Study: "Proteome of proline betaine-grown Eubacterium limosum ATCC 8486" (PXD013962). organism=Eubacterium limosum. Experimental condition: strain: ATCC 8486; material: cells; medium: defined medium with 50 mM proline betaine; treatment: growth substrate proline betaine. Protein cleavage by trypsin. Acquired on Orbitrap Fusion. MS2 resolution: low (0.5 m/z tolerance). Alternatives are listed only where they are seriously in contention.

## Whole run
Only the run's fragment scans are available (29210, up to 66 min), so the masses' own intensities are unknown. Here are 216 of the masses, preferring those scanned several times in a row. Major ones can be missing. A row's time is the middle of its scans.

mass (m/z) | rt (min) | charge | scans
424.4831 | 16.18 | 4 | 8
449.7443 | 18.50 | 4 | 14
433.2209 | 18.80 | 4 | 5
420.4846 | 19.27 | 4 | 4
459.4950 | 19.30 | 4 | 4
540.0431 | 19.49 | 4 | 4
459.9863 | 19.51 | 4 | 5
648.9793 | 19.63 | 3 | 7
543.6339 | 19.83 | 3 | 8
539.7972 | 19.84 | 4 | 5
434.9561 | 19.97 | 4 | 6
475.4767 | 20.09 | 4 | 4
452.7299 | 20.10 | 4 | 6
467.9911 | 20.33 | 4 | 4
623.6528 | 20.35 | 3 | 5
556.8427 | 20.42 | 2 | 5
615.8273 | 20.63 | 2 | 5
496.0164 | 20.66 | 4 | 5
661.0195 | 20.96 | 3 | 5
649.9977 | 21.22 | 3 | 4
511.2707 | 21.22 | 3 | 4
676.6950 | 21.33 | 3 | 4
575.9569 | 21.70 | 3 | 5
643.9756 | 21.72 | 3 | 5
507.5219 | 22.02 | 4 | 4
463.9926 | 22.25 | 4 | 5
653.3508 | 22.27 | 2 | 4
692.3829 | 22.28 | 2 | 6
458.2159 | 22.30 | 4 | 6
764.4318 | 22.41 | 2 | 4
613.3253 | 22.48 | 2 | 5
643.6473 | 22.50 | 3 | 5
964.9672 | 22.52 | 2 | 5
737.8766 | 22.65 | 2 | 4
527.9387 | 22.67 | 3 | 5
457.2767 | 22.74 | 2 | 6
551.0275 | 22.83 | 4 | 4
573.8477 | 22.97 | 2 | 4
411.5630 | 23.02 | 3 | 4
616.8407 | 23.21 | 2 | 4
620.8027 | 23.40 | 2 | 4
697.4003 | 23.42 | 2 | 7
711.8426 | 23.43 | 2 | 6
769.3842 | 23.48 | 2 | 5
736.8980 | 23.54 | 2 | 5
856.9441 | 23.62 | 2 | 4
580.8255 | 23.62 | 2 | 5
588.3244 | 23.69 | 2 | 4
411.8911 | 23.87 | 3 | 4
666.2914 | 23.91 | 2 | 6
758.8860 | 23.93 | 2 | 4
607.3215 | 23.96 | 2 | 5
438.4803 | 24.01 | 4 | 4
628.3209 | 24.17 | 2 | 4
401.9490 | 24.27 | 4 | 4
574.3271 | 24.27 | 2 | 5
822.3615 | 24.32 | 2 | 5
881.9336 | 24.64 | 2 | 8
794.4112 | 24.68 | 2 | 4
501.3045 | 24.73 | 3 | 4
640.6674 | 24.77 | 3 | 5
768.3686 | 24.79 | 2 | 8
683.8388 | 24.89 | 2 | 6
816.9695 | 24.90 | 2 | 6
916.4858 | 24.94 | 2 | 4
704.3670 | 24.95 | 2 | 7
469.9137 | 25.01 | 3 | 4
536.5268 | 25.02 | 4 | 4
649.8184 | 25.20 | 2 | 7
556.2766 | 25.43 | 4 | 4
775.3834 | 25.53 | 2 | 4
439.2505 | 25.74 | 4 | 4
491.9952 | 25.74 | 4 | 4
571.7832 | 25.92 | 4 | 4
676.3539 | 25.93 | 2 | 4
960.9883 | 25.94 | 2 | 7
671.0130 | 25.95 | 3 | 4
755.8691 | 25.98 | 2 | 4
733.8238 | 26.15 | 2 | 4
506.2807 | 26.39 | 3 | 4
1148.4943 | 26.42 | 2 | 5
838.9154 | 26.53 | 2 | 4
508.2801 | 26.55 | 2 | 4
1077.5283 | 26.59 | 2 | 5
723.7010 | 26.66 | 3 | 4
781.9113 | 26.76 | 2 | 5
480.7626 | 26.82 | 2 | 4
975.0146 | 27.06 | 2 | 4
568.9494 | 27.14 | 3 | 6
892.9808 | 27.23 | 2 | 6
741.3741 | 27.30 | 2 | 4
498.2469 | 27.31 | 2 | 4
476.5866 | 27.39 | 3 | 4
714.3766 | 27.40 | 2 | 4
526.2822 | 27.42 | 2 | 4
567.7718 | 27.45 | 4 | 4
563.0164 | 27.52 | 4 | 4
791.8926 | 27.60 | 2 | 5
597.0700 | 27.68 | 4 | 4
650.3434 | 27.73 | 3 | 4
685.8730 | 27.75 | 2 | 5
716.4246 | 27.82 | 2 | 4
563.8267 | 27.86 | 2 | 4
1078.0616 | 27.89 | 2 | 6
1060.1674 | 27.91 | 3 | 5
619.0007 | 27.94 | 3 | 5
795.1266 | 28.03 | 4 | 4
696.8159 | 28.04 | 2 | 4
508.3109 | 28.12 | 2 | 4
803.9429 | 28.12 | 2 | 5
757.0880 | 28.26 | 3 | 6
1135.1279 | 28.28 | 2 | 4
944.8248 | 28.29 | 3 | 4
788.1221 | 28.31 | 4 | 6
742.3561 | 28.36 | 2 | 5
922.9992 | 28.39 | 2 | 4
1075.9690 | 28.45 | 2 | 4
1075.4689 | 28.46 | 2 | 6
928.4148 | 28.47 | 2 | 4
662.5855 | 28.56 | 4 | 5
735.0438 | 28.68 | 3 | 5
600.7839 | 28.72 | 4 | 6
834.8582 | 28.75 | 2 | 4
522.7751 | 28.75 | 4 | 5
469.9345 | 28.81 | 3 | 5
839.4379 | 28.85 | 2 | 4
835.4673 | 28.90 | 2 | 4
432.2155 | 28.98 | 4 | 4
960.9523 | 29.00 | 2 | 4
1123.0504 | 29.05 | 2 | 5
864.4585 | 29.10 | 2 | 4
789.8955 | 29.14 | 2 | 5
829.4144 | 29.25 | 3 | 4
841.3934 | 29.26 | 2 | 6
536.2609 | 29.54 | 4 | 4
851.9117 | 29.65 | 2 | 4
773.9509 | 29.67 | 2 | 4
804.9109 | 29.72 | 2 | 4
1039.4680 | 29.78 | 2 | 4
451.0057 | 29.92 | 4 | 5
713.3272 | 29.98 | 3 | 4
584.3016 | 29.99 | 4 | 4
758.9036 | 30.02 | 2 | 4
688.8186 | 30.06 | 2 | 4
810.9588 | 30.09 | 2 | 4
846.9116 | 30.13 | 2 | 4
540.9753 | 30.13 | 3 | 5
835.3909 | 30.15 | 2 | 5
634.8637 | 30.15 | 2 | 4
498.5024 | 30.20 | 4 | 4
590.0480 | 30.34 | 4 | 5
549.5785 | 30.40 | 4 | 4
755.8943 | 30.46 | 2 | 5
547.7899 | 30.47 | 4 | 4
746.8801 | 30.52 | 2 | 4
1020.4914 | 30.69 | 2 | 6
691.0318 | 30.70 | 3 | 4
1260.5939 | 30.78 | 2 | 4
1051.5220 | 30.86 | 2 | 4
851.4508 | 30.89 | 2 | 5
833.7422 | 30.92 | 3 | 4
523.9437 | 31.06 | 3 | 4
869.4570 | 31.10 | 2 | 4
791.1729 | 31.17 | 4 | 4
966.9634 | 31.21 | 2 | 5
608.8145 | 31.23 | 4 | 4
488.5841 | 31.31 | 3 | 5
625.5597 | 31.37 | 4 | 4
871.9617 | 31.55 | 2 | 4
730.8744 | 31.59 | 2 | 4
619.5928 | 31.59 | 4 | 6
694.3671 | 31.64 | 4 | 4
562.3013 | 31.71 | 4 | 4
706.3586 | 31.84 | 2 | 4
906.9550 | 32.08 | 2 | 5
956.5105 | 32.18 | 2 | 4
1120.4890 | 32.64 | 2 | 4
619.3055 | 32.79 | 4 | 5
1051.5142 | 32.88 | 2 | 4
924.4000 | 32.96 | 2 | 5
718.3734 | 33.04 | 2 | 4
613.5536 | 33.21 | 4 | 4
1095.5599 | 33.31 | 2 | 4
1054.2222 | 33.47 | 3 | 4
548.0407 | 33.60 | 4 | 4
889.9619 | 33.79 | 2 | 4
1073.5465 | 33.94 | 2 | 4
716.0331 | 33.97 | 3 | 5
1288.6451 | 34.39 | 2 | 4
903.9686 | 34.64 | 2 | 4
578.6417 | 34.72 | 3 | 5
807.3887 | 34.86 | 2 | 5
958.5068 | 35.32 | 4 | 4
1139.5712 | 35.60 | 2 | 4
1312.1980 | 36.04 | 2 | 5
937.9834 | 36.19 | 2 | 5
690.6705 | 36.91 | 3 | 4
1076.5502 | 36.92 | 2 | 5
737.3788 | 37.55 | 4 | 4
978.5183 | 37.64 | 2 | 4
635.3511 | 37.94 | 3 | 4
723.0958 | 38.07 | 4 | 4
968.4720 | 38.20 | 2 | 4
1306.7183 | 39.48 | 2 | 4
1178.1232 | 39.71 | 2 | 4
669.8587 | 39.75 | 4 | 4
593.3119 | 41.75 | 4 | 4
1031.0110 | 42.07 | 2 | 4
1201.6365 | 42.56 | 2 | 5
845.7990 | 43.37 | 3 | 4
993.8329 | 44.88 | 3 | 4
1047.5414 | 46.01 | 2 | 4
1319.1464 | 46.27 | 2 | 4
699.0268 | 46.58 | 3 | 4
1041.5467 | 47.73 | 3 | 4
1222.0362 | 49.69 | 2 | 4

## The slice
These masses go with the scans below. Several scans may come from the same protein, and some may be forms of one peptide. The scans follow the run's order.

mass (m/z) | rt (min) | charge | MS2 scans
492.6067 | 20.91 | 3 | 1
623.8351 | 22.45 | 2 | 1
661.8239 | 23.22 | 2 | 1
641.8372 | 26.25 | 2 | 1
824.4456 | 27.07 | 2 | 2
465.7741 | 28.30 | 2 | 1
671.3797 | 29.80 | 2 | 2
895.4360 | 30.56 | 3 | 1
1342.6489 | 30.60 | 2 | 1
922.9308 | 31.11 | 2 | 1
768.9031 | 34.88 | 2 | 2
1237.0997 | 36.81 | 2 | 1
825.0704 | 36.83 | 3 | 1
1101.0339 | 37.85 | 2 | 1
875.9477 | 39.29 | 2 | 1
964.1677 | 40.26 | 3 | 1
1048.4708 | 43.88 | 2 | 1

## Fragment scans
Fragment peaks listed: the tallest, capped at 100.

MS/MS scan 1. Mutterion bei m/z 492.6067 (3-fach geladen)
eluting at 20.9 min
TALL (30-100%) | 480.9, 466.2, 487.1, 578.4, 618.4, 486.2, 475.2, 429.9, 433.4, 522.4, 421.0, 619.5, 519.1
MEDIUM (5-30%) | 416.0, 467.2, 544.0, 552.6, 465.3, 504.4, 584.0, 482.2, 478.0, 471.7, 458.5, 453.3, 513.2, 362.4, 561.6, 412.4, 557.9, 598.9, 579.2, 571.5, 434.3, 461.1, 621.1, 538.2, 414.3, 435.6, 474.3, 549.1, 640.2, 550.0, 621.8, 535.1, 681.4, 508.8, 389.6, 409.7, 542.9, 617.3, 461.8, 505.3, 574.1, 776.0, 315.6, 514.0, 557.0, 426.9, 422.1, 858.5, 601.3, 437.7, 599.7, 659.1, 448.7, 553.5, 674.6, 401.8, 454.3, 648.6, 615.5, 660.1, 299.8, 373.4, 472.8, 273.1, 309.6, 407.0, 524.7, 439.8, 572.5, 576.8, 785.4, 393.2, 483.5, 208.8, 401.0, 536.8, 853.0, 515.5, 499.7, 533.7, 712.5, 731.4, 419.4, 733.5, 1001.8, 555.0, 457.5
Assignment: TKEVLSSLNAASQK (prob. 0.99)
From: Phosphoribosylformylglycinamidine synthase (B2M23_13550, A0AAC9QVH2)
Fragment ions: y3 362.4 | b7++ 373.4 | b8-H2O++ 421.0 | b8++ 429.9 | y4 433.4 | y4 13C 434.3 | y9++ or y13-H2O+++ 453.3 | b4 458.5 | y5 504.4 | b10++ 522.4 | b11++ 557.9 | b5 571.5 | b5 13C 572.5 | y6 618.4 | y7 731.4 | b8 858.5

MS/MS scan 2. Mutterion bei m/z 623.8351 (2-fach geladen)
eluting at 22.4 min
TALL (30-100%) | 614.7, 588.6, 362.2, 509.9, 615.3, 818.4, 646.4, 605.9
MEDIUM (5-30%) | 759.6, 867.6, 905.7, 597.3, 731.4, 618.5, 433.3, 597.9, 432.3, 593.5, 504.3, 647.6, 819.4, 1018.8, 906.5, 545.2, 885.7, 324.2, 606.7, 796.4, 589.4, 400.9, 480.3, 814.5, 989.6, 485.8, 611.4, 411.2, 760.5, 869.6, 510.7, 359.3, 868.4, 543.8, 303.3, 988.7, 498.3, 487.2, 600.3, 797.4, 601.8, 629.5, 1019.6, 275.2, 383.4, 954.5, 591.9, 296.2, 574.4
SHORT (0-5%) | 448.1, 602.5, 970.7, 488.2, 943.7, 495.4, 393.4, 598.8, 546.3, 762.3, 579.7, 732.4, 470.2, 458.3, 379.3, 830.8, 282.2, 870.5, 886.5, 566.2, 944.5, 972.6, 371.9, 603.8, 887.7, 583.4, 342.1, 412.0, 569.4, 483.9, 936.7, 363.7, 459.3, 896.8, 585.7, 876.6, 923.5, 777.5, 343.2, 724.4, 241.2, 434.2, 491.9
Against scan 1, this peptide measures about 229.14 Da lighter. Recurring here: that scan's y3, y4, y5, y6 and y7. Moved by the same mass: scan 1's b5 to 342.1 (b3 here), b8 to 629.5 (b6 here).
Assignment: EVLSSLNAASQK (prob. 0.99)
From: Phosphoribosylformylglycinamidine synthase (B2M23_13550, A0AAC9QVH2)
Fragment ions: y2 275.2 | b3-H2O 324.2 | b3 342.1 | y3 362.2 | b4-H2O 411.2 | y4 433.3 | y4 13C 434.2 | b5-H2O 498.3 | y5 504.3 | y10++ 509.9 | b6-H2O 611.4 | prec-H2O++ 614.7 | y6 618.5 | b6 629.5 | y7 731.4 | y7 13C 732.4 | b8-H2O 796.4 | b8 814.5 | y8 818.4 | y8 13C 819.4 | b9-H2O 867.6 | b9 885.7 | b9 13C 886.5 | y9 905.7 | y9 13C 906.5 | b10-H2O 954.5 | b10 972.6 | y10 1018.8 | y10 13C 1019.6

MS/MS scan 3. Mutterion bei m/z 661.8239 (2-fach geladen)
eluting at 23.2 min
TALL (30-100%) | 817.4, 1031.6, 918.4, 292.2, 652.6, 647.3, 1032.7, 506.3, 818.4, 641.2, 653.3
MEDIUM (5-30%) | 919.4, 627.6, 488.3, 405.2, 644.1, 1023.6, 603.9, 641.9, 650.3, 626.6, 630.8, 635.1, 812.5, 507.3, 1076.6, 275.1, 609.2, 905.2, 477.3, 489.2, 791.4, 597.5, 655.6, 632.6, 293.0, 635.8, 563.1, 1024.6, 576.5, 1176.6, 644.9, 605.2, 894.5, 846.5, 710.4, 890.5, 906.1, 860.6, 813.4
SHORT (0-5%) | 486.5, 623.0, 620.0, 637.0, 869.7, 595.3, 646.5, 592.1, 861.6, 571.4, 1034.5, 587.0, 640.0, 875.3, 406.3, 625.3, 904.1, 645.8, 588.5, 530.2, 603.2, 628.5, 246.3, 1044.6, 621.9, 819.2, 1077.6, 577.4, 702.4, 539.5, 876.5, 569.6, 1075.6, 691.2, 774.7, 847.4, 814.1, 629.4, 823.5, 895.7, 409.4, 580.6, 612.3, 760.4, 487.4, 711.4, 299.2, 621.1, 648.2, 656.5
Assignment: YQLTPQDGMAAK (prob. 0.99)
From: Phosphoribosylformylglycinamidine synthase (B2M23_13550, A0AAC9QVH2)
Fragment ions: b2-NH3 275.1 | b2 292.2 | b3 405.2 | b3 13C 406.3 | y5 477.3 | b4-H2O 488.3 | b4 506.3 | b4 13C 507.3 | prec-H2O++ 652.6 | y7-H2O 702.4 | y8 817.4 | y8 13C 818.4 | b7 846.5 | b7 13C 847.4 | y9 918.4 | y9 13C 919.4 | y10 1031.6 | y10 13C 1032.7 | b9 1034.5 | b11 1176.6

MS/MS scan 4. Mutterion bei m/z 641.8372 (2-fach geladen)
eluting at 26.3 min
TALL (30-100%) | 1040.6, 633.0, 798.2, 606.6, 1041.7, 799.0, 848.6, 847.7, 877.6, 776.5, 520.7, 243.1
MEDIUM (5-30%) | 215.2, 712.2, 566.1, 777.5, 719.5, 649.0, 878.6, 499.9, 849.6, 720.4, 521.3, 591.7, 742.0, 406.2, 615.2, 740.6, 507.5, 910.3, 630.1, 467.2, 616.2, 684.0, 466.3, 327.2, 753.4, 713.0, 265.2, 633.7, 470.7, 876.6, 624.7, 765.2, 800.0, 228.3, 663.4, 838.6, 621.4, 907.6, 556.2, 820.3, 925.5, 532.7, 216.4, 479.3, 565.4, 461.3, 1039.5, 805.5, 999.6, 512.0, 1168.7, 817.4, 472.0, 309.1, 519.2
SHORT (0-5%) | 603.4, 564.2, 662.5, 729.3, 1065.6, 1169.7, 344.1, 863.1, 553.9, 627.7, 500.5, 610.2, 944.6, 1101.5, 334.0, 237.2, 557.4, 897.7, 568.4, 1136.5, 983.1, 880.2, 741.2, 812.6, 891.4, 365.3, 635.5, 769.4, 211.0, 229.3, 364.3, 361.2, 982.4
Assignment: IEYTGGPVTFAK (prob. 0.99)
From: Phosphoribosylformylglycinamidine synthase (B2M23_13550, A0AAC9QVH2)
Fragment ions: a2 215.2 | b2 243.1 | y3 365.3 | b3 406.2 | y4 466.3 | a4 479.3 | y10++ 520.7 | y5 565.4 | b6 621.4 | prec-H2O++ 633.0 | y6 662.5 | y7 719.5 | y8 776.5 | y8 13C 777.5 | b8 817.4 | y9 877.6 | y9 13C 878.6 | y10 1040.6 | y10 13C 1041.7 | b10 1065.6

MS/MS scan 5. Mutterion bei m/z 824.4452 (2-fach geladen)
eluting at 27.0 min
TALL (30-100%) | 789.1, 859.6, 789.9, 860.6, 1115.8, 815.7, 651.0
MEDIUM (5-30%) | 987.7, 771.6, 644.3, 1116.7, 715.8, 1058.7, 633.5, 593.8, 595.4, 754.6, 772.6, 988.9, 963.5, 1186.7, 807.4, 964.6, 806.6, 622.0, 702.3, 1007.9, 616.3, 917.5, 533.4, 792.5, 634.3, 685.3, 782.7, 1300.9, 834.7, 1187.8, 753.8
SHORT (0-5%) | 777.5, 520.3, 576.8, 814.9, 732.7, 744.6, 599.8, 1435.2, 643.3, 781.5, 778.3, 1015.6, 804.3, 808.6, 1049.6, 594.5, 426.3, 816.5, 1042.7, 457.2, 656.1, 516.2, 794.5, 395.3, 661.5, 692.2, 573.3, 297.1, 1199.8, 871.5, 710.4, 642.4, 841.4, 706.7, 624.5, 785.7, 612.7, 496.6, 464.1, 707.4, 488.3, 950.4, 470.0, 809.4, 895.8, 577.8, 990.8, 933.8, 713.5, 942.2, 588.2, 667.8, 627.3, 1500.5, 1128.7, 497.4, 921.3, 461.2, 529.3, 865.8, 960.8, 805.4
Assignment: AFENAGAKPEIVVFR (prob. 0.99)
From: Phosphoribosylformylglycinamidine synthase (B2M23_13550, A0AAC9QVH2)
Fragment ions: b5-NH3 516.2 | b5 533.4 | b6-NH3 573.3 | y11++ 593.8 | y5 633.5 | y5 13C 634.3 | b7-H2O 643.3 | b7-NH3 644.3 | y12++ 651.0 | y13++ 715.8 | y14++ 789.1 | prec-H2O++ 815.7 | y7 859.6 | y7 13C 860.6 | y8 987.7 | b10 1015.6 | y9 1058.7 | y10 1115.8 | y10 13C 1116.7 | b11 1128.7 | y11 1186.7 | y11 13C 1187.8 | y12 1300.9

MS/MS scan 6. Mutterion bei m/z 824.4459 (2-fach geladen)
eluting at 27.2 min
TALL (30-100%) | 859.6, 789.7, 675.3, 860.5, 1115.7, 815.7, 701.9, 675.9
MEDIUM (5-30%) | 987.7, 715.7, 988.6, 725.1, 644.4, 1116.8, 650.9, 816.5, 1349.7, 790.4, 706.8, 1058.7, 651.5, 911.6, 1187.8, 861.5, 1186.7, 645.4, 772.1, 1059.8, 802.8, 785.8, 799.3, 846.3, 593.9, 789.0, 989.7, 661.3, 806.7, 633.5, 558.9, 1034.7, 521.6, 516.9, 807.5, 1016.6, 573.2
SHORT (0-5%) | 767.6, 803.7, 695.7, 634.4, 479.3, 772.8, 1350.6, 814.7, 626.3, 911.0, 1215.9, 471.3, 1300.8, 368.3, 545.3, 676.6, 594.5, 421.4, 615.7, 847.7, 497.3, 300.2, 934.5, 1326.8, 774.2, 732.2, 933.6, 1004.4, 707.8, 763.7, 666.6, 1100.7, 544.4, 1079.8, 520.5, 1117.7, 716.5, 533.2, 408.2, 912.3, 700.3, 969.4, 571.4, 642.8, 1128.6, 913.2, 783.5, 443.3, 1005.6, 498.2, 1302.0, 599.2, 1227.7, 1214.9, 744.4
The same precursor as scan 5 and at about the same time. Recurring here: that scan's y7, y8, y9, y10, y11, y12, y12++ and y13++.
Assignment: AFENAGAKPEIVVFR (prob. 0.99)
From: Phosphoribosylformylglycinamidine synthase (B2M23_13550, A0AAC9QVH2)
Fragment ions: y3 421.4 | y4 520.5 | b6-NH3 573.2 | y5 633.5 | b7-NH3 644.4 | b7-NH3 13C 645.4 | y12++ 650.9 | b7 661.3 | y13++ 715.7 | prec-H2O++ 815.7 | y7 859.6 | y7 13C 860.5 | y8 987.7 | y9 1058.7 | y9 13C 1059.8 | y10 1115.7 | y10 13C 1116.8 | b11 1128.6 | y11 1186.7 | b12 1227.7 | y12 1300.8 | b13 1326.8

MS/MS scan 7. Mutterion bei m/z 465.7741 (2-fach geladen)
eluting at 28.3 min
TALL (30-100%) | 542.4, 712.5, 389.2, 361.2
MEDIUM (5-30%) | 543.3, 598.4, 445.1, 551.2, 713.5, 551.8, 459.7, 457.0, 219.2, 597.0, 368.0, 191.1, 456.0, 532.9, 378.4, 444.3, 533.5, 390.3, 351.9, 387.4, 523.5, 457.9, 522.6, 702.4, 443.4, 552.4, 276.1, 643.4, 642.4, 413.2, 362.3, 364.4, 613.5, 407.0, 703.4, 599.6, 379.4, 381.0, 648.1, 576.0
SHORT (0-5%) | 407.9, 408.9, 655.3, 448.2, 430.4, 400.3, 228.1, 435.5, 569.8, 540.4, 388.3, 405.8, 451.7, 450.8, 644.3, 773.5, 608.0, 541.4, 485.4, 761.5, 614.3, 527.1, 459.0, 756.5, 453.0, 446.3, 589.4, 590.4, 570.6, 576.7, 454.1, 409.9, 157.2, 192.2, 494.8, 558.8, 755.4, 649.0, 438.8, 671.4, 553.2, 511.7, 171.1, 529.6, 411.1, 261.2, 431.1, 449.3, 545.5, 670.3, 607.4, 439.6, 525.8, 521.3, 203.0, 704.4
Assignment: AFGIPAIGGK (prob. 0.99)
From: Phosphoribosylformylglycinamidine synthase (B2M23_13550, A0AAC9QVH2)
Fragment ions: a2 191.1 | b2 219.2 | y3 261.2 | b3 276.1 | a4 361.2 | b4 389.2 | b4 13C 390.3 | prec-H2O++ 457.0 | y6 542.4 | y6 13C 543.3 | y8 712.5 | y8 13C 713.5

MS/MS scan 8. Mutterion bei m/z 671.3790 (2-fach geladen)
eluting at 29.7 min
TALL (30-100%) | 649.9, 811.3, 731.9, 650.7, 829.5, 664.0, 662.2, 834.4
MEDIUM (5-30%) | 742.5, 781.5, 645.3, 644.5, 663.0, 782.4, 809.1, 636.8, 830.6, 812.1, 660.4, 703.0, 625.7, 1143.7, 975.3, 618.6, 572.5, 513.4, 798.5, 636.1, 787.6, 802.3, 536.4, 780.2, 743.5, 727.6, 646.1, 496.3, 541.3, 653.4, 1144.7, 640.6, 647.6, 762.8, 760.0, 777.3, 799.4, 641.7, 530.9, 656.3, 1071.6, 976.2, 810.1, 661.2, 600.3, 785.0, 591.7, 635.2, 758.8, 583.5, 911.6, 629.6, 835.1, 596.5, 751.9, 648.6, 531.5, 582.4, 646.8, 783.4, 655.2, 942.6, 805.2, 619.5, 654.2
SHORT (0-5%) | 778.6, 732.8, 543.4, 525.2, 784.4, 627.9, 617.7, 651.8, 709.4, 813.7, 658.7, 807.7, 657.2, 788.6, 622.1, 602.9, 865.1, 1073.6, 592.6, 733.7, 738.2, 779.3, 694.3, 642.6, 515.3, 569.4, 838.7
Assignment: VVSNLSPWLAGAK (prob. 0.99)
From: Phosphoribosylformylglycinamidine synthase (B2M23_13550, A0AAC9QVH2)
Fragment ions: b5-NH3 496.3 | b5 513.4 | b6-H2O 582.4 | b6 600.3 | y6 645.3 | y6 13C 646.1 | prec-H2O++ 662.2 | y7 742.5 | y7 13C 743.5 | y8 829.5 | y8 13C 830.6 | y9 942.6 | y11 1143.7 | y11 13C 1144.7

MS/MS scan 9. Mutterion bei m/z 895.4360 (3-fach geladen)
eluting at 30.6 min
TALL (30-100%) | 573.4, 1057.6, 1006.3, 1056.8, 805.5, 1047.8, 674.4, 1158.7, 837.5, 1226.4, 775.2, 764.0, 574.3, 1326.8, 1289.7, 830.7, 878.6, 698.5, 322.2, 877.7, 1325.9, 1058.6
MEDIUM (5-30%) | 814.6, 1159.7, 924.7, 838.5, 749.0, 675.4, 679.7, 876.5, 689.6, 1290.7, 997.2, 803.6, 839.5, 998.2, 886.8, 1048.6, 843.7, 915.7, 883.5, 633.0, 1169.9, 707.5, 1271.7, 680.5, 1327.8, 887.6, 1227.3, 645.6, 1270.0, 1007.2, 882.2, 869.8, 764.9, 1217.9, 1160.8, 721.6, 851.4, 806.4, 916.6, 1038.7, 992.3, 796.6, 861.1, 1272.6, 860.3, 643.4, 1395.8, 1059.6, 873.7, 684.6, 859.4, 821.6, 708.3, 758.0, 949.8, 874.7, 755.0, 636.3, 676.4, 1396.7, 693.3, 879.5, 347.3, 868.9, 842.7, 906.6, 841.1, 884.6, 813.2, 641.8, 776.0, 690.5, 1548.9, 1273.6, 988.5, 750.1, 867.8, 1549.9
Assignment: IPVIHGDTTTC(cam)SIMTYGYTPELSK (prob. 0.90)
From: Phosphoribosylformylglycinamidine synthase (B2M23_13550, A0AAC9QVH2)
Fragment ions: y3 347.3 | y5 573.4 | y5 13C 574.3 | b12-H2O++ 633.0 | b12++ 641.8 | y11++ 645.6 | y6 674.4 | y6 13C 675.4 | b13++ 698.5 | b14-H2O++ or y20+++ 755.0 | b14++ 764.0 | b15-H2O++ or a8 805.5 | b15++ 814.6 | y7 837.5 | y7 13C 838.5 | b17-H2O++ 915.7 | b17++ 924.7 | b18-H2O++ 997.2 | b18++ 1006.3 | b19-H2O++ 1047.8 | b19++ 1056.8 | y9 1057.6 | y9 13C 1058.6 | y10 1158.7 | y10 13C 1159.7 | b21++ 1169.9 | b22++ 1226.4 | b23++ 1270.0 | y11-H2O 1271.7 | y11 1289.7 | y11 13C 1290.7 | b13 1395.8 | b13 13C 1396.7

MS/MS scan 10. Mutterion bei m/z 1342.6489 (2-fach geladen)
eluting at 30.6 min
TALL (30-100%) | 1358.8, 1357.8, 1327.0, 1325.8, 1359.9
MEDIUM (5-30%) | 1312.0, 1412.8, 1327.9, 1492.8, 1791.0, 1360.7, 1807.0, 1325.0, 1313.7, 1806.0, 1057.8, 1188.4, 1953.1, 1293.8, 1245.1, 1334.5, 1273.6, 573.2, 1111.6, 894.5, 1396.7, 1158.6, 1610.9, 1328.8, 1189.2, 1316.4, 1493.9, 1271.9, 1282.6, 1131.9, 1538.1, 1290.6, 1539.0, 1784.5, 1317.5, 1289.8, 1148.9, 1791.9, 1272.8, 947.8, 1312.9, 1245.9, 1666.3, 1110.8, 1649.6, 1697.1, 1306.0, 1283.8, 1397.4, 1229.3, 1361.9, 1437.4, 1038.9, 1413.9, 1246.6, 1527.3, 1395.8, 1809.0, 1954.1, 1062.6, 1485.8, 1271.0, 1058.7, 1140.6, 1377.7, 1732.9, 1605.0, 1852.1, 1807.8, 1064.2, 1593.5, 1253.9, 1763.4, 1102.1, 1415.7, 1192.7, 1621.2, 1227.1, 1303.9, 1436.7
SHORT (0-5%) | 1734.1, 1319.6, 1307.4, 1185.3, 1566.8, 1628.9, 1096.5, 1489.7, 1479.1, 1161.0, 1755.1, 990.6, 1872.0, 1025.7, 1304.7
The same neutral mass as scan 9, at another charge and at about the same time. The peaks in common include scan 9's b13, y5, y9, y10 and y11.
Assignment: IPVIHGDTTTC(cam)SIMTYGYTPELSK (prob. 0.90)
From: Phosphoribosylformylglycinamidine synthase (B2M23_13550, A0AAC9QVH2)
Fragment ions: y5 573.2 | y8 894.5 | y9 1057.8 | y9 13C 1058.7 | y20++ 1131.9 | y10-H2O 1140.6 | y10 1158.6 | y21++ 1188.4 | b12 1282.6 | b12 13C 1283.8 | y11 1289.8 | b13-H2O 1377.7 | b13 1395.8 | y13 1489.7 | y15-H2O 1732.9 | b16 1791.0 | b16 13C 1791.9 | y16 1852.1 | y17 1953.1 | y17 13C 1954.1

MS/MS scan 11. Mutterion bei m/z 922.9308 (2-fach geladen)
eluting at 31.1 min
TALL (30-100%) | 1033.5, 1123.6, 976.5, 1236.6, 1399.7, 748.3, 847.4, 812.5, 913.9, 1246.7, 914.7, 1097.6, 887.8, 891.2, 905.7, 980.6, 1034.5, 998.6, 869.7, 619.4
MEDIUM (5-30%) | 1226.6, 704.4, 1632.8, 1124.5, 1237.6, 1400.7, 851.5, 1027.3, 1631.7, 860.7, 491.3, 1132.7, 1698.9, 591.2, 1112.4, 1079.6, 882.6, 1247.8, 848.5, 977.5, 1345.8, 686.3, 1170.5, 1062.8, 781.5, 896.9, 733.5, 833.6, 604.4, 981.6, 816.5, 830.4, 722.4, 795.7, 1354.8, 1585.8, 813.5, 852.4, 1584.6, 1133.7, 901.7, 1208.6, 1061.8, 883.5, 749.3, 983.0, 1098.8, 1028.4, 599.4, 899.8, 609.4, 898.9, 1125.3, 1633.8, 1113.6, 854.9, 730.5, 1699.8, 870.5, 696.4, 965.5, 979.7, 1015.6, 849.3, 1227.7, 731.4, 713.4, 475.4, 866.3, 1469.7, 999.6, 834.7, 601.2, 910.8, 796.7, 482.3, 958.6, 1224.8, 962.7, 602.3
Assignment: TGSSLYLFEVEQDDNK (prob. 0.99)
From: Phosphoribosylformylglycinamidine synthase (B2M23_13550, A0AAC9QVH2)
Fragment ions: y4 491.3 | b6 609.4 | y5 619.4 | b7-H2O 704.4 | b7 722.4 | y6 748.3 | y6 13C 749.3 | y7-NH3 830.4 | y7 847.4 | y7 13C 848.5 | b8-H2O 851.5 | b8-H2O 13C 852.4 | prec-H2O++ 913.9 | y8 976.5 | y8 13C 977.5 | b9-H2O 980.6 | b9-H2O 13C 981.6 | b9 998.6 | b9 13C 999.6 | b10-H2O 1079.6 | b10 1097.6 | y9 1123.6 | y9 13C 1124.5 | b11-H2O 1208.6 | b11 1226.6 | b11 13C 1227.7 | y10 1236.6 | y10 13C 1237.6 | b12 1354.8 | y11 1399.7 | y11 13C 1400.7 | b13 1469.7 | b15 1698.9 | b15 13C 1699.8

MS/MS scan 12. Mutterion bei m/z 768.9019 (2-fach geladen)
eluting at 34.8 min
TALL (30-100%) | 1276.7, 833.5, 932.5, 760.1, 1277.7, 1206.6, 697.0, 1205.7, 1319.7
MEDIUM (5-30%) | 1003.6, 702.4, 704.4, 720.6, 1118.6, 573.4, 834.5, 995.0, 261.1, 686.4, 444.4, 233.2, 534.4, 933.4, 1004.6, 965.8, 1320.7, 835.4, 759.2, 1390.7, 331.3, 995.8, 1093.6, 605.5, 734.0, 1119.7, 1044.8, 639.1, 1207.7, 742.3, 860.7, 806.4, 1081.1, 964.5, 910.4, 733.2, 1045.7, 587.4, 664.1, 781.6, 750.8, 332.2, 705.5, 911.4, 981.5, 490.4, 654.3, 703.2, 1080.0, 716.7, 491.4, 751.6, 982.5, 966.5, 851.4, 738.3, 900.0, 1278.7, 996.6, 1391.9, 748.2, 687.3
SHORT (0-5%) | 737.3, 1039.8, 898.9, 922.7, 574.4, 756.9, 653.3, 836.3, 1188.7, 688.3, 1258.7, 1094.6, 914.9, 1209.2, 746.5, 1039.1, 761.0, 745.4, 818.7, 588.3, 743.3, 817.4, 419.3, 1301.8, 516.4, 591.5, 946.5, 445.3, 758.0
Assignment: FIASDAVMEELIAK (prob. 0.99)
From: Phosphoribosylformylglycinamidine synthase (B2M23_13550, A0AAC9QVH2)
Fragment ions: a2 233.2 | b2 261.1 | y3 331.3 | b3 332.2 | b4 419.3 | y4 444.4 | y4 13C 445.3 | b5-H2O 516.4 | b5 534.4 | y5 573.4 | y5 13C 574.4 | b6-H2O 587.4 | b6 605.5 | y12++ 639.1 | b7-H2O 686.4 | b7-H2O 13C 687.3 | y6 702.4 | y6 13C 703.2 | b7 704.4 | b7 13C 705.5 | prec-H2O++ 760.1 | b8-H2O 817.4 | y7 833.5 | y7 13C 834.5 | y8 932.5 | y8 13C 933.4 | b9-H2O 946.5 | b9 964.5 | y9 1003.6 | y9 13C 1004.6 | b10 1093.6 | b10 13C 1094.6 | y10 1118.6 | y10 13C 1119.7 | y11 1205.7 | b11 1206.6 | b11 13C 1207.7 | y12-H2O 1258.7 | y12 1276.7 | y12 13C 1277.7 | b12 1319.7 | b12 13C 1320.7 | b13 1390.7 | b13 13C 1391.9

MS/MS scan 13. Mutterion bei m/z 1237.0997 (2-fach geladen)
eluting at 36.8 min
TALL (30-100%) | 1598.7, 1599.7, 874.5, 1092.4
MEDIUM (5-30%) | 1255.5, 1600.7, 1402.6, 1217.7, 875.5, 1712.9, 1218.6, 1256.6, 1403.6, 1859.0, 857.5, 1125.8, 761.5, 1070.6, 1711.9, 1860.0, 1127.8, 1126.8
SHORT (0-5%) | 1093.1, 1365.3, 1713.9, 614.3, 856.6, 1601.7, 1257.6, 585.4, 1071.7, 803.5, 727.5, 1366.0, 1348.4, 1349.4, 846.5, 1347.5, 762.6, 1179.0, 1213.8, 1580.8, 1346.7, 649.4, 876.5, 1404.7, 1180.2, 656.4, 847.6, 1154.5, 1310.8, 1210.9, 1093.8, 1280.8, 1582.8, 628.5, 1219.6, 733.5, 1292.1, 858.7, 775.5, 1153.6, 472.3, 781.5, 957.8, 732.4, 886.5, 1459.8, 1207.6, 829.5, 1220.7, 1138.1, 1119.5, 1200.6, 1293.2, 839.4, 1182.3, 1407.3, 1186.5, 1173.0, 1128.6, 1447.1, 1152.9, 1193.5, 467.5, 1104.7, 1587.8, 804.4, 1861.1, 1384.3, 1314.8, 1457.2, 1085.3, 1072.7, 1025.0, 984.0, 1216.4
Assignment: FAAPQVFIPVFPGTNC(cam)EYDTAK picked at isotope +1 (prob. 0.90)
From: Phosphoribosylformylglycinamidine synthase (B2M23_13550, A0AAC9QVH2)
Fragment ions: b6 614.3 | b7 761.5 | b7 13C 762.6 | a8 846.5 | b8-NH3 857.5 | b8 874.5 | b8 13C 875.5 | b10 1070.6 | b10 13C 1071.7 | y19++ 1092.4 | y20++ 1127.8 | b11 1217.7 | b11 13C 1218.6 | y11 1255.5 | y11 13C 1256.6 | y12 1402.6 | y12 13C 1403.6 | y14-H2O 1580.8 | y14 1598.7 | y14 13C 1599.7 | y15 1711.9 | y16 or b17-NH3 1859.0

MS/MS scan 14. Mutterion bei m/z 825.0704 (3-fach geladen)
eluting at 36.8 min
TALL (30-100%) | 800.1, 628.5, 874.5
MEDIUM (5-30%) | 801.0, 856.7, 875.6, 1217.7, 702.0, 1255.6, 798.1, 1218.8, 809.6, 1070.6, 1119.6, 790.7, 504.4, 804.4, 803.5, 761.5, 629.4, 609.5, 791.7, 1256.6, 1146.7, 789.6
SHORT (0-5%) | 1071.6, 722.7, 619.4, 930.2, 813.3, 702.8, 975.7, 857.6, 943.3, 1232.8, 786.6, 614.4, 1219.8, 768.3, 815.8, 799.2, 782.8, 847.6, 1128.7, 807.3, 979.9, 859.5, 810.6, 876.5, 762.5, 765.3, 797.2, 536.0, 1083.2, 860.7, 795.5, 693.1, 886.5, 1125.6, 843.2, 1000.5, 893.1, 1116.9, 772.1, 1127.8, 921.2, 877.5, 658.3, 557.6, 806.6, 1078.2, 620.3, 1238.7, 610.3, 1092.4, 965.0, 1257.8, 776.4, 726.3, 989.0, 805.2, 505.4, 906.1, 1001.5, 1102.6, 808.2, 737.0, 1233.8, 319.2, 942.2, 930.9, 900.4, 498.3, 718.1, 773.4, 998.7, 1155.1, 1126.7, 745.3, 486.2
Assignment: FAAPQVFIPVFPGTNC(cam)EYDTAK picked at isotope +1 (prob. 0.95)
From: Phosphoribosylformylglycinamidine synthase (B2M23_13550, A0AAC9QVH2)
Fragment ions: b11++ 609.5 | b6 614.4 | y11++ 628.5 | y12++ 702.0 | b7 761.5 | b7 13C 762.5 | y14++ 800.1 | y15++ 856.7 | b8 874.5 | b8 13C 875.6 | y7 886.5 | y8 1000.5 | y8 13C 1001.5 | b10 1070.6 | b10 13C 1071.6 | b11 1217.7 | b11 13C 1218.8 | y11 1255.6 | y11 13C 1256.6

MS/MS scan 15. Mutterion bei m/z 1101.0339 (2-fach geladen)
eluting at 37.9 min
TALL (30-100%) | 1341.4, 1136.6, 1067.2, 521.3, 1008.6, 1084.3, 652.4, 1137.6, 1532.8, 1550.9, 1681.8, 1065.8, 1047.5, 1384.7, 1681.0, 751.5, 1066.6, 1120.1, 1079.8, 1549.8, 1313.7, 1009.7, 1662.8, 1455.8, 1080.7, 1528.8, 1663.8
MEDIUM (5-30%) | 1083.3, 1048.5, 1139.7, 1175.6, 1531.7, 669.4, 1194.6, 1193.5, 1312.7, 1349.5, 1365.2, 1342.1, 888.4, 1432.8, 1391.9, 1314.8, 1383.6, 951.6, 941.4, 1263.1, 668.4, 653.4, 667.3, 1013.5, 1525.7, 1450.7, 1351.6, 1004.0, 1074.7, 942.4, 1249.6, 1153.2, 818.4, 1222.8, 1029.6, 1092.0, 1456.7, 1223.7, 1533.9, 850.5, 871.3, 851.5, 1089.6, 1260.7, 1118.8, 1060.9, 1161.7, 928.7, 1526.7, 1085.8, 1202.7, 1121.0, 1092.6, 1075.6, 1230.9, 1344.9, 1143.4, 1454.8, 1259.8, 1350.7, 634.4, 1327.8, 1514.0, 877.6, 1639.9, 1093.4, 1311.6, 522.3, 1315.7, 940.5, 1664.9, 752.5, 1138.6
Assignment: GLAEMFDSTIGAGTVVMPYGGK (prob. 0.90)
From: Phosphoribosylformylglycinamidine synthase (B2M23_13550, A0AAC9QVH2)
Fragment ions: y5 521.3 | y5 13C 522.3 | y6-H2O 634.4 | y6 652.4 | y6 13C 653.4 | y7 751.5 | y7 13C 752.5 | y8 850.5 | y9 951.6 | y10 1008.6 | y10 13C 1009.7 | b10-H2O 1047.5 | b10-H2O 13C 1048.5 | b10 1065.8 | y11 1079.8 | prec-H2O++ 1092.0 | y12 1136.6 | y12 13C 1137.6 | b12-H2O 1175.6 | b12 1193.5 | y13 1249.6 | b14 1351.6 | b15-H2O 1432.8 | b15 1450.7 | b16 1549.8 | b17-H2O 1662.8 | b17-H2O 13C 1663.8 | b17 1681.0 | b17 13C 1681.8

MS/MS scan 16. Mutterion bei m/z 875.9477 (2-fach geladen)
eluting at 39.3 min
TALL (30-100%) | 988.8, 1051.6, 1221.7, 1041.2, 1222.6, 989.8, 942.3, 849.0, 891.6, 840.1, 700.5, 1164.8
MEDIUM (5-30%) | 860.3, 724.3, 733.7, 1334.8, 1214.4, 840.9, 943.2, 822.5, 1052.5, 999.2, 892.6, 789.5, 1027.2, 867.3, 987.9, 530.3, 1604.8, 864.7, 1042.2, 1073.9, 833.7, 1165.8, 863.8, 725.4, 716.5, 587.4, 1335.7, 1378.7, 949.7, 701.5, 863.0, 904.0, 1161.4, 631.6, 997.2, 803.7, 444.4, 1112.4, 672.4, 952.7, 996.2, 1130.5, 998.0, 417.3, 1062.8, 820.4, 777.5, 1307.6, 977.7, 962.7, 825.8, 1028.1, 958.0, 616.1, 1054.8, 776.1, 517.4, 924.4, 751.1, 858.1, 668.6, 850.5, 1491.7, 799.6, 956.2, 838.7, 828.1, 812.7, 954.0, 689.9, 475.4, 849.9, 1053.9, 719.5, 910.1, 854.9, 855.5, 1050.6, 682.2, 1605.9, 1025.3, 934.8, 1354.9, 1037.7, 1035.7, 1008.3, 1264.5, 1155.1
Assignment: DGLMLGIC(cam)N(deam)GFQALIK (prob. 0.90)
From: Phosphoribosylformylglycinamidine synthase (B2M23_13550, A0AAC9QVH2)
Fragment ions: b4 417.3 | y4 444.4 | b5 530.3 | b6 587.4 | a7 672.4 | b7 700.5 | b7 13C 701.5 | y6 719.5 | prec-H2O++ 867.3 | y8 891.6 | y8 13C 892.6 | y9 1051.6 | y9 13C 1052.5 | y10 1164.8 | y10 13C 1165.8 | y11 1221.7 | y11 13C 1222.6 | y12 1334.8 | y12 13C 1335.7 | b13 1378.7 | b14 1491.7

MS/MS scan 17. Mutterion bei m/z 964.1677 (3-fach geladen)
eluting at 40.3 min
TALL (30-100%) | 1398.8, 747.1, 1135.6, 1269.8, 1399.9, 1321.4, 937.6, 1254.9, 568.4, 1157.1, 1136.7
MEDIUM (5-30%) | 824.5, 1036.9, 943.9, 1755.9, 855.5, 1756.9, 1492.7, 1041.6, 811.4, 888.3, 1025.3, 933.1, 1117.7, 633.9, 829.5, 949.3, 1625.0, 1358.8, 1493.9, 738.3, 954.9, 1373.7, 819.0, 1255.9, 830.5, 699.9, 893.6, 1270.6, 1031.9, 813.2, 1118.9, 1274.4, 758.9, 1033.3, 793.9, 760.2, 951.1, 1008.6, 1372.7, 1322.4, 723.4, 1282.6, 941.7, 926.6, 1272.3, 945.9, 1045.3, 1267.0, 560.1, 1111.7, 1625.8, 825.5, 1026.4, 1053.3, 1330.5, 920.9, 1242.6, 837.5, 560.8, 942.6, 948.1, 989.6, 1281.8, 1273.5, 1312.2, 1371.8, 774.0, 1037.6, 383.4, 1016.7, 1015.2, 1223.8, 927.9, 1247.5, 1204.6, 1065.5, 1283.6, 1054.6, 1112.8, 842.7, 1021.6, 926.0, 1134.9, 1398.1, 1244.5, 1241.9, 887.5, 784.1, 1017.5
Assignment: LGLVPYGEIVDIEPEMPTLTYNTIGR (prob. 0.99)
From: Phosphoribosylformylglycinamidine synthase (B2M23_13550, A0AAC9QVH2)
Fragment ions: b4 383.4 | y10++ 568.4 | y11++ 633.9 | b13++ 699.9 | y6 723.4 | y13++ 747.1 | y14++ or b8-H2O 811.4 | b15++ 813.2 | y7 824.5 | y7 13C 825.5 | b8 829.5 | y8 937.6 | b9 942.6 | y9-NH3 1021.6 | b19-H2O++ 1025.3 | y18++ 1031.9 | b10 1041.6 | y10-H2O 1117.7 | y10-H2O 13C 1118.9 | y10 1135.6 | y10 13C 1136.7 | b21-H2O++ 1157.1 | y22++ 1254.9 | b12 1269.8 | b12 13C 1270.6 | b24-H2O++ 1321.4 | b24++ 1330.5 | b25++ 1358.8 | b13 1398.8 | b13 13C 1399.9 | y13 1492.7 | y13 13C 1493.9 | b15 1625.0 | b15 13C 1625.8 | b16 1755.9 | b16 13C 1756.9

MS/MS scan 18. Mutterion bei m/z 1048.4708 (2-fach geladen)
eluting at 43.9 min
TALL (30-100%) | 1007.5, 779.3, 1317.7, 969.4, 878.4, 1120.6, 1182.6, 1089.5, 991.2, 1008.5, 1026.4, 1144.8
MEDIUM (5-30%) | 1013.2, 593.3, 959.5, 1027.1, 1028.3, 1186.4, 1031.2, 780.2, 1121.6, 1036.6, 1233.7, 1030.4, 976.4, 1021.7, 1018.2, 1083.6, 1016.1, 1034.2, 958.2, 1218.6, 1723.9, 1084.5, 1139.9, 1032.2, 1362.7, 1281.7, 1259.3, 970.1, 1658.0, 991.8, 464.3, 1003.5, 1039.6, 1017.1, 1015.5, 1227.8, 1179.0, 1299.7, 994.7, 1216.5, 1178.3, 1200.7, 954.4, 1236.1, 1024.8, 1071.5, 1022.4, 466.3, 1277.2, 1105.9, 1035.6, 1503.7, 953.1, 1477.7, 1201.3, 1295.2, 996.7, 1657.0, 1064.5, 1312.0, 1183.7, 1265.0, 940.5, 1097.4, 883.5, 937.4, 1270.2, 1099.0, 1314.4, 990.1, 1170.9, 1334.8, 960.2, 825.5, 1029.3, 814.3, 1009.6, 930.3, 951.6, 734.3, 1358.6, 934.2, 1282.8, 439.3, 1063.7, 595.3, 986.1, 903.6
Assignment: GESVDMDELIEVWESAMR (prob. 0.99)
From: Phosphoribosylformylglycinamidine synthase (B2M23_13550, A0AAC9QVH2)
Fragment ions: y4 464.3 | y5 593.3 | b7 734.3 | y6 779.3 | y6 13C 780.2 | y7 878.4 | b9 976.4 | y8 1007.5 | y8 13C 1008.5 | prec-H2O++ 1039.6 | b10-H2O 1071.5 | b10 1089.5 | y9 1120.6 | y9 13C 1121.6 | b11 1218.6 | y10 1233.7 | b12-H2O 1299.7 | b12 1317.7 | y11 1362.7 | y12 1477.7 | b13 1503.7 | y14 1723.9

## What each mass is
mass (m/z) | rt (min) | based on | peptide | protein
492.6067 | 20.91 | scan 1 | TKEVLSSLNAASQK | Phosphoribosylformylglycinamidine synthase (A0AAC9QVH2)
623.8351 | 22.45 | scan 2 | EVLSSLNAASQK | Phosphoribosylformylglycinamidine synthase (A0AAC9QVH2)
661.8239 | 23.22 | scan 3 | YQLTPQDGMAAK | Phosphoribosylformylglycinamidine synthase (A0AAC9QVH2)
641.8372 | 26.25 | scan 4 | IEYTGGPVTFAK | Phosphoribosylformylglycinamidine synthase (A0AAC9QVH2)
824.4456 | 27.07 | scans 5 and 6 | AFENAGAKPEIVVFR | Phosphoribosylformylglycinamidine synthase (A0AAC9QVH2)
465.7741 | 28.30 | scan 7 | AFGIPAIGGK | Phosphoribosylformylglycinamidine synthase (A0AAC9QVH2)
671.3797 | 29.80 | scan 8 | VVSNLSPWLAGAK | Phosphoribosylformylglycinamidine synthase (A0AAC9QVH2)
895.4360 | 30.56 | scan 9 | IPVIHGDTTTC(cam)SIMTYGYTPELSK | Phosphoribosylformylglycinamidine synthase (A0AAC9QVH2)
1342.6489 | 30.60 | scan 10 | IPVIHGDTTTC(cam)SIMTYGYTPELSK | Phosphoribosylformylglycinamidine synthase (A0AAC9QVH2)
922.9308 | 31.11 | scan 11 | TGSSLYLFEVEQDDNK | Phosphoribosylformylglycinamidine synthase (A0AAC9QVH2)
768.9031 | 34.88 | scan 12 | FIASDAVMEELIAK | Phosphoribosylformylglycinamidine synthase (A0AAC9QVH2)
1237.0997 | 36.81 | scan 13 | FAAPQVFIPVFPGTNC(cam)EYDTAK picked at isotope +1 | Phosphoribosylformylglycinamidine synthase (A0AAC9QVH2)
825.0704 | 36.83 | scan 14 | FAAPQVFIPVFPGTNC(cam)EYDTAK picked at isotope +1 | Phosphoribosylformylglycinamidine synthase (A0AAC9QVH2)
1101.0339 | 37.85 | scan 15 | GLAEMFDSTIGAGTVVMPYGGK | Phosphoribosylformylglycinamidine synthase (A0AAC9QVH2)
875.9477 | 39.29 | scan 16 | DGLMLGIC(cam)N(deam)GFQALIK | Phosphoribosylformylglycinamidine synthase (A0AAC9QVH2)
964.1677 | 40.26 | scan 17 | LGLVPYGEIVDIEPEMPTLTYNTIGR | Phosphoribosylformylglycinamidine synthase (A0AAC9QVH2)
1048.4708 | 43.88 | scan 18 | GESVDMDELIEVWESAMR | Phosphoribosylformylglycinamidine synthase (A0AAC9QVH2)

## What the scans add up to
- Scans 1, 2, 3, 4, 5, 6, 7, 8, 9, 10, 11, 12, 13, 14, 15, 16, 17 and 18: 15 peptides of Phosphoribosylformylglycinamidine synthase (B2M23_13550, A0AAC9QVH2). These scans cover residues 636-707, 769-778, 815-830, 924-941, 957-968, 971-1007, 1071-1112, 1122-1134 and 1150-1163 of its 1237 residues.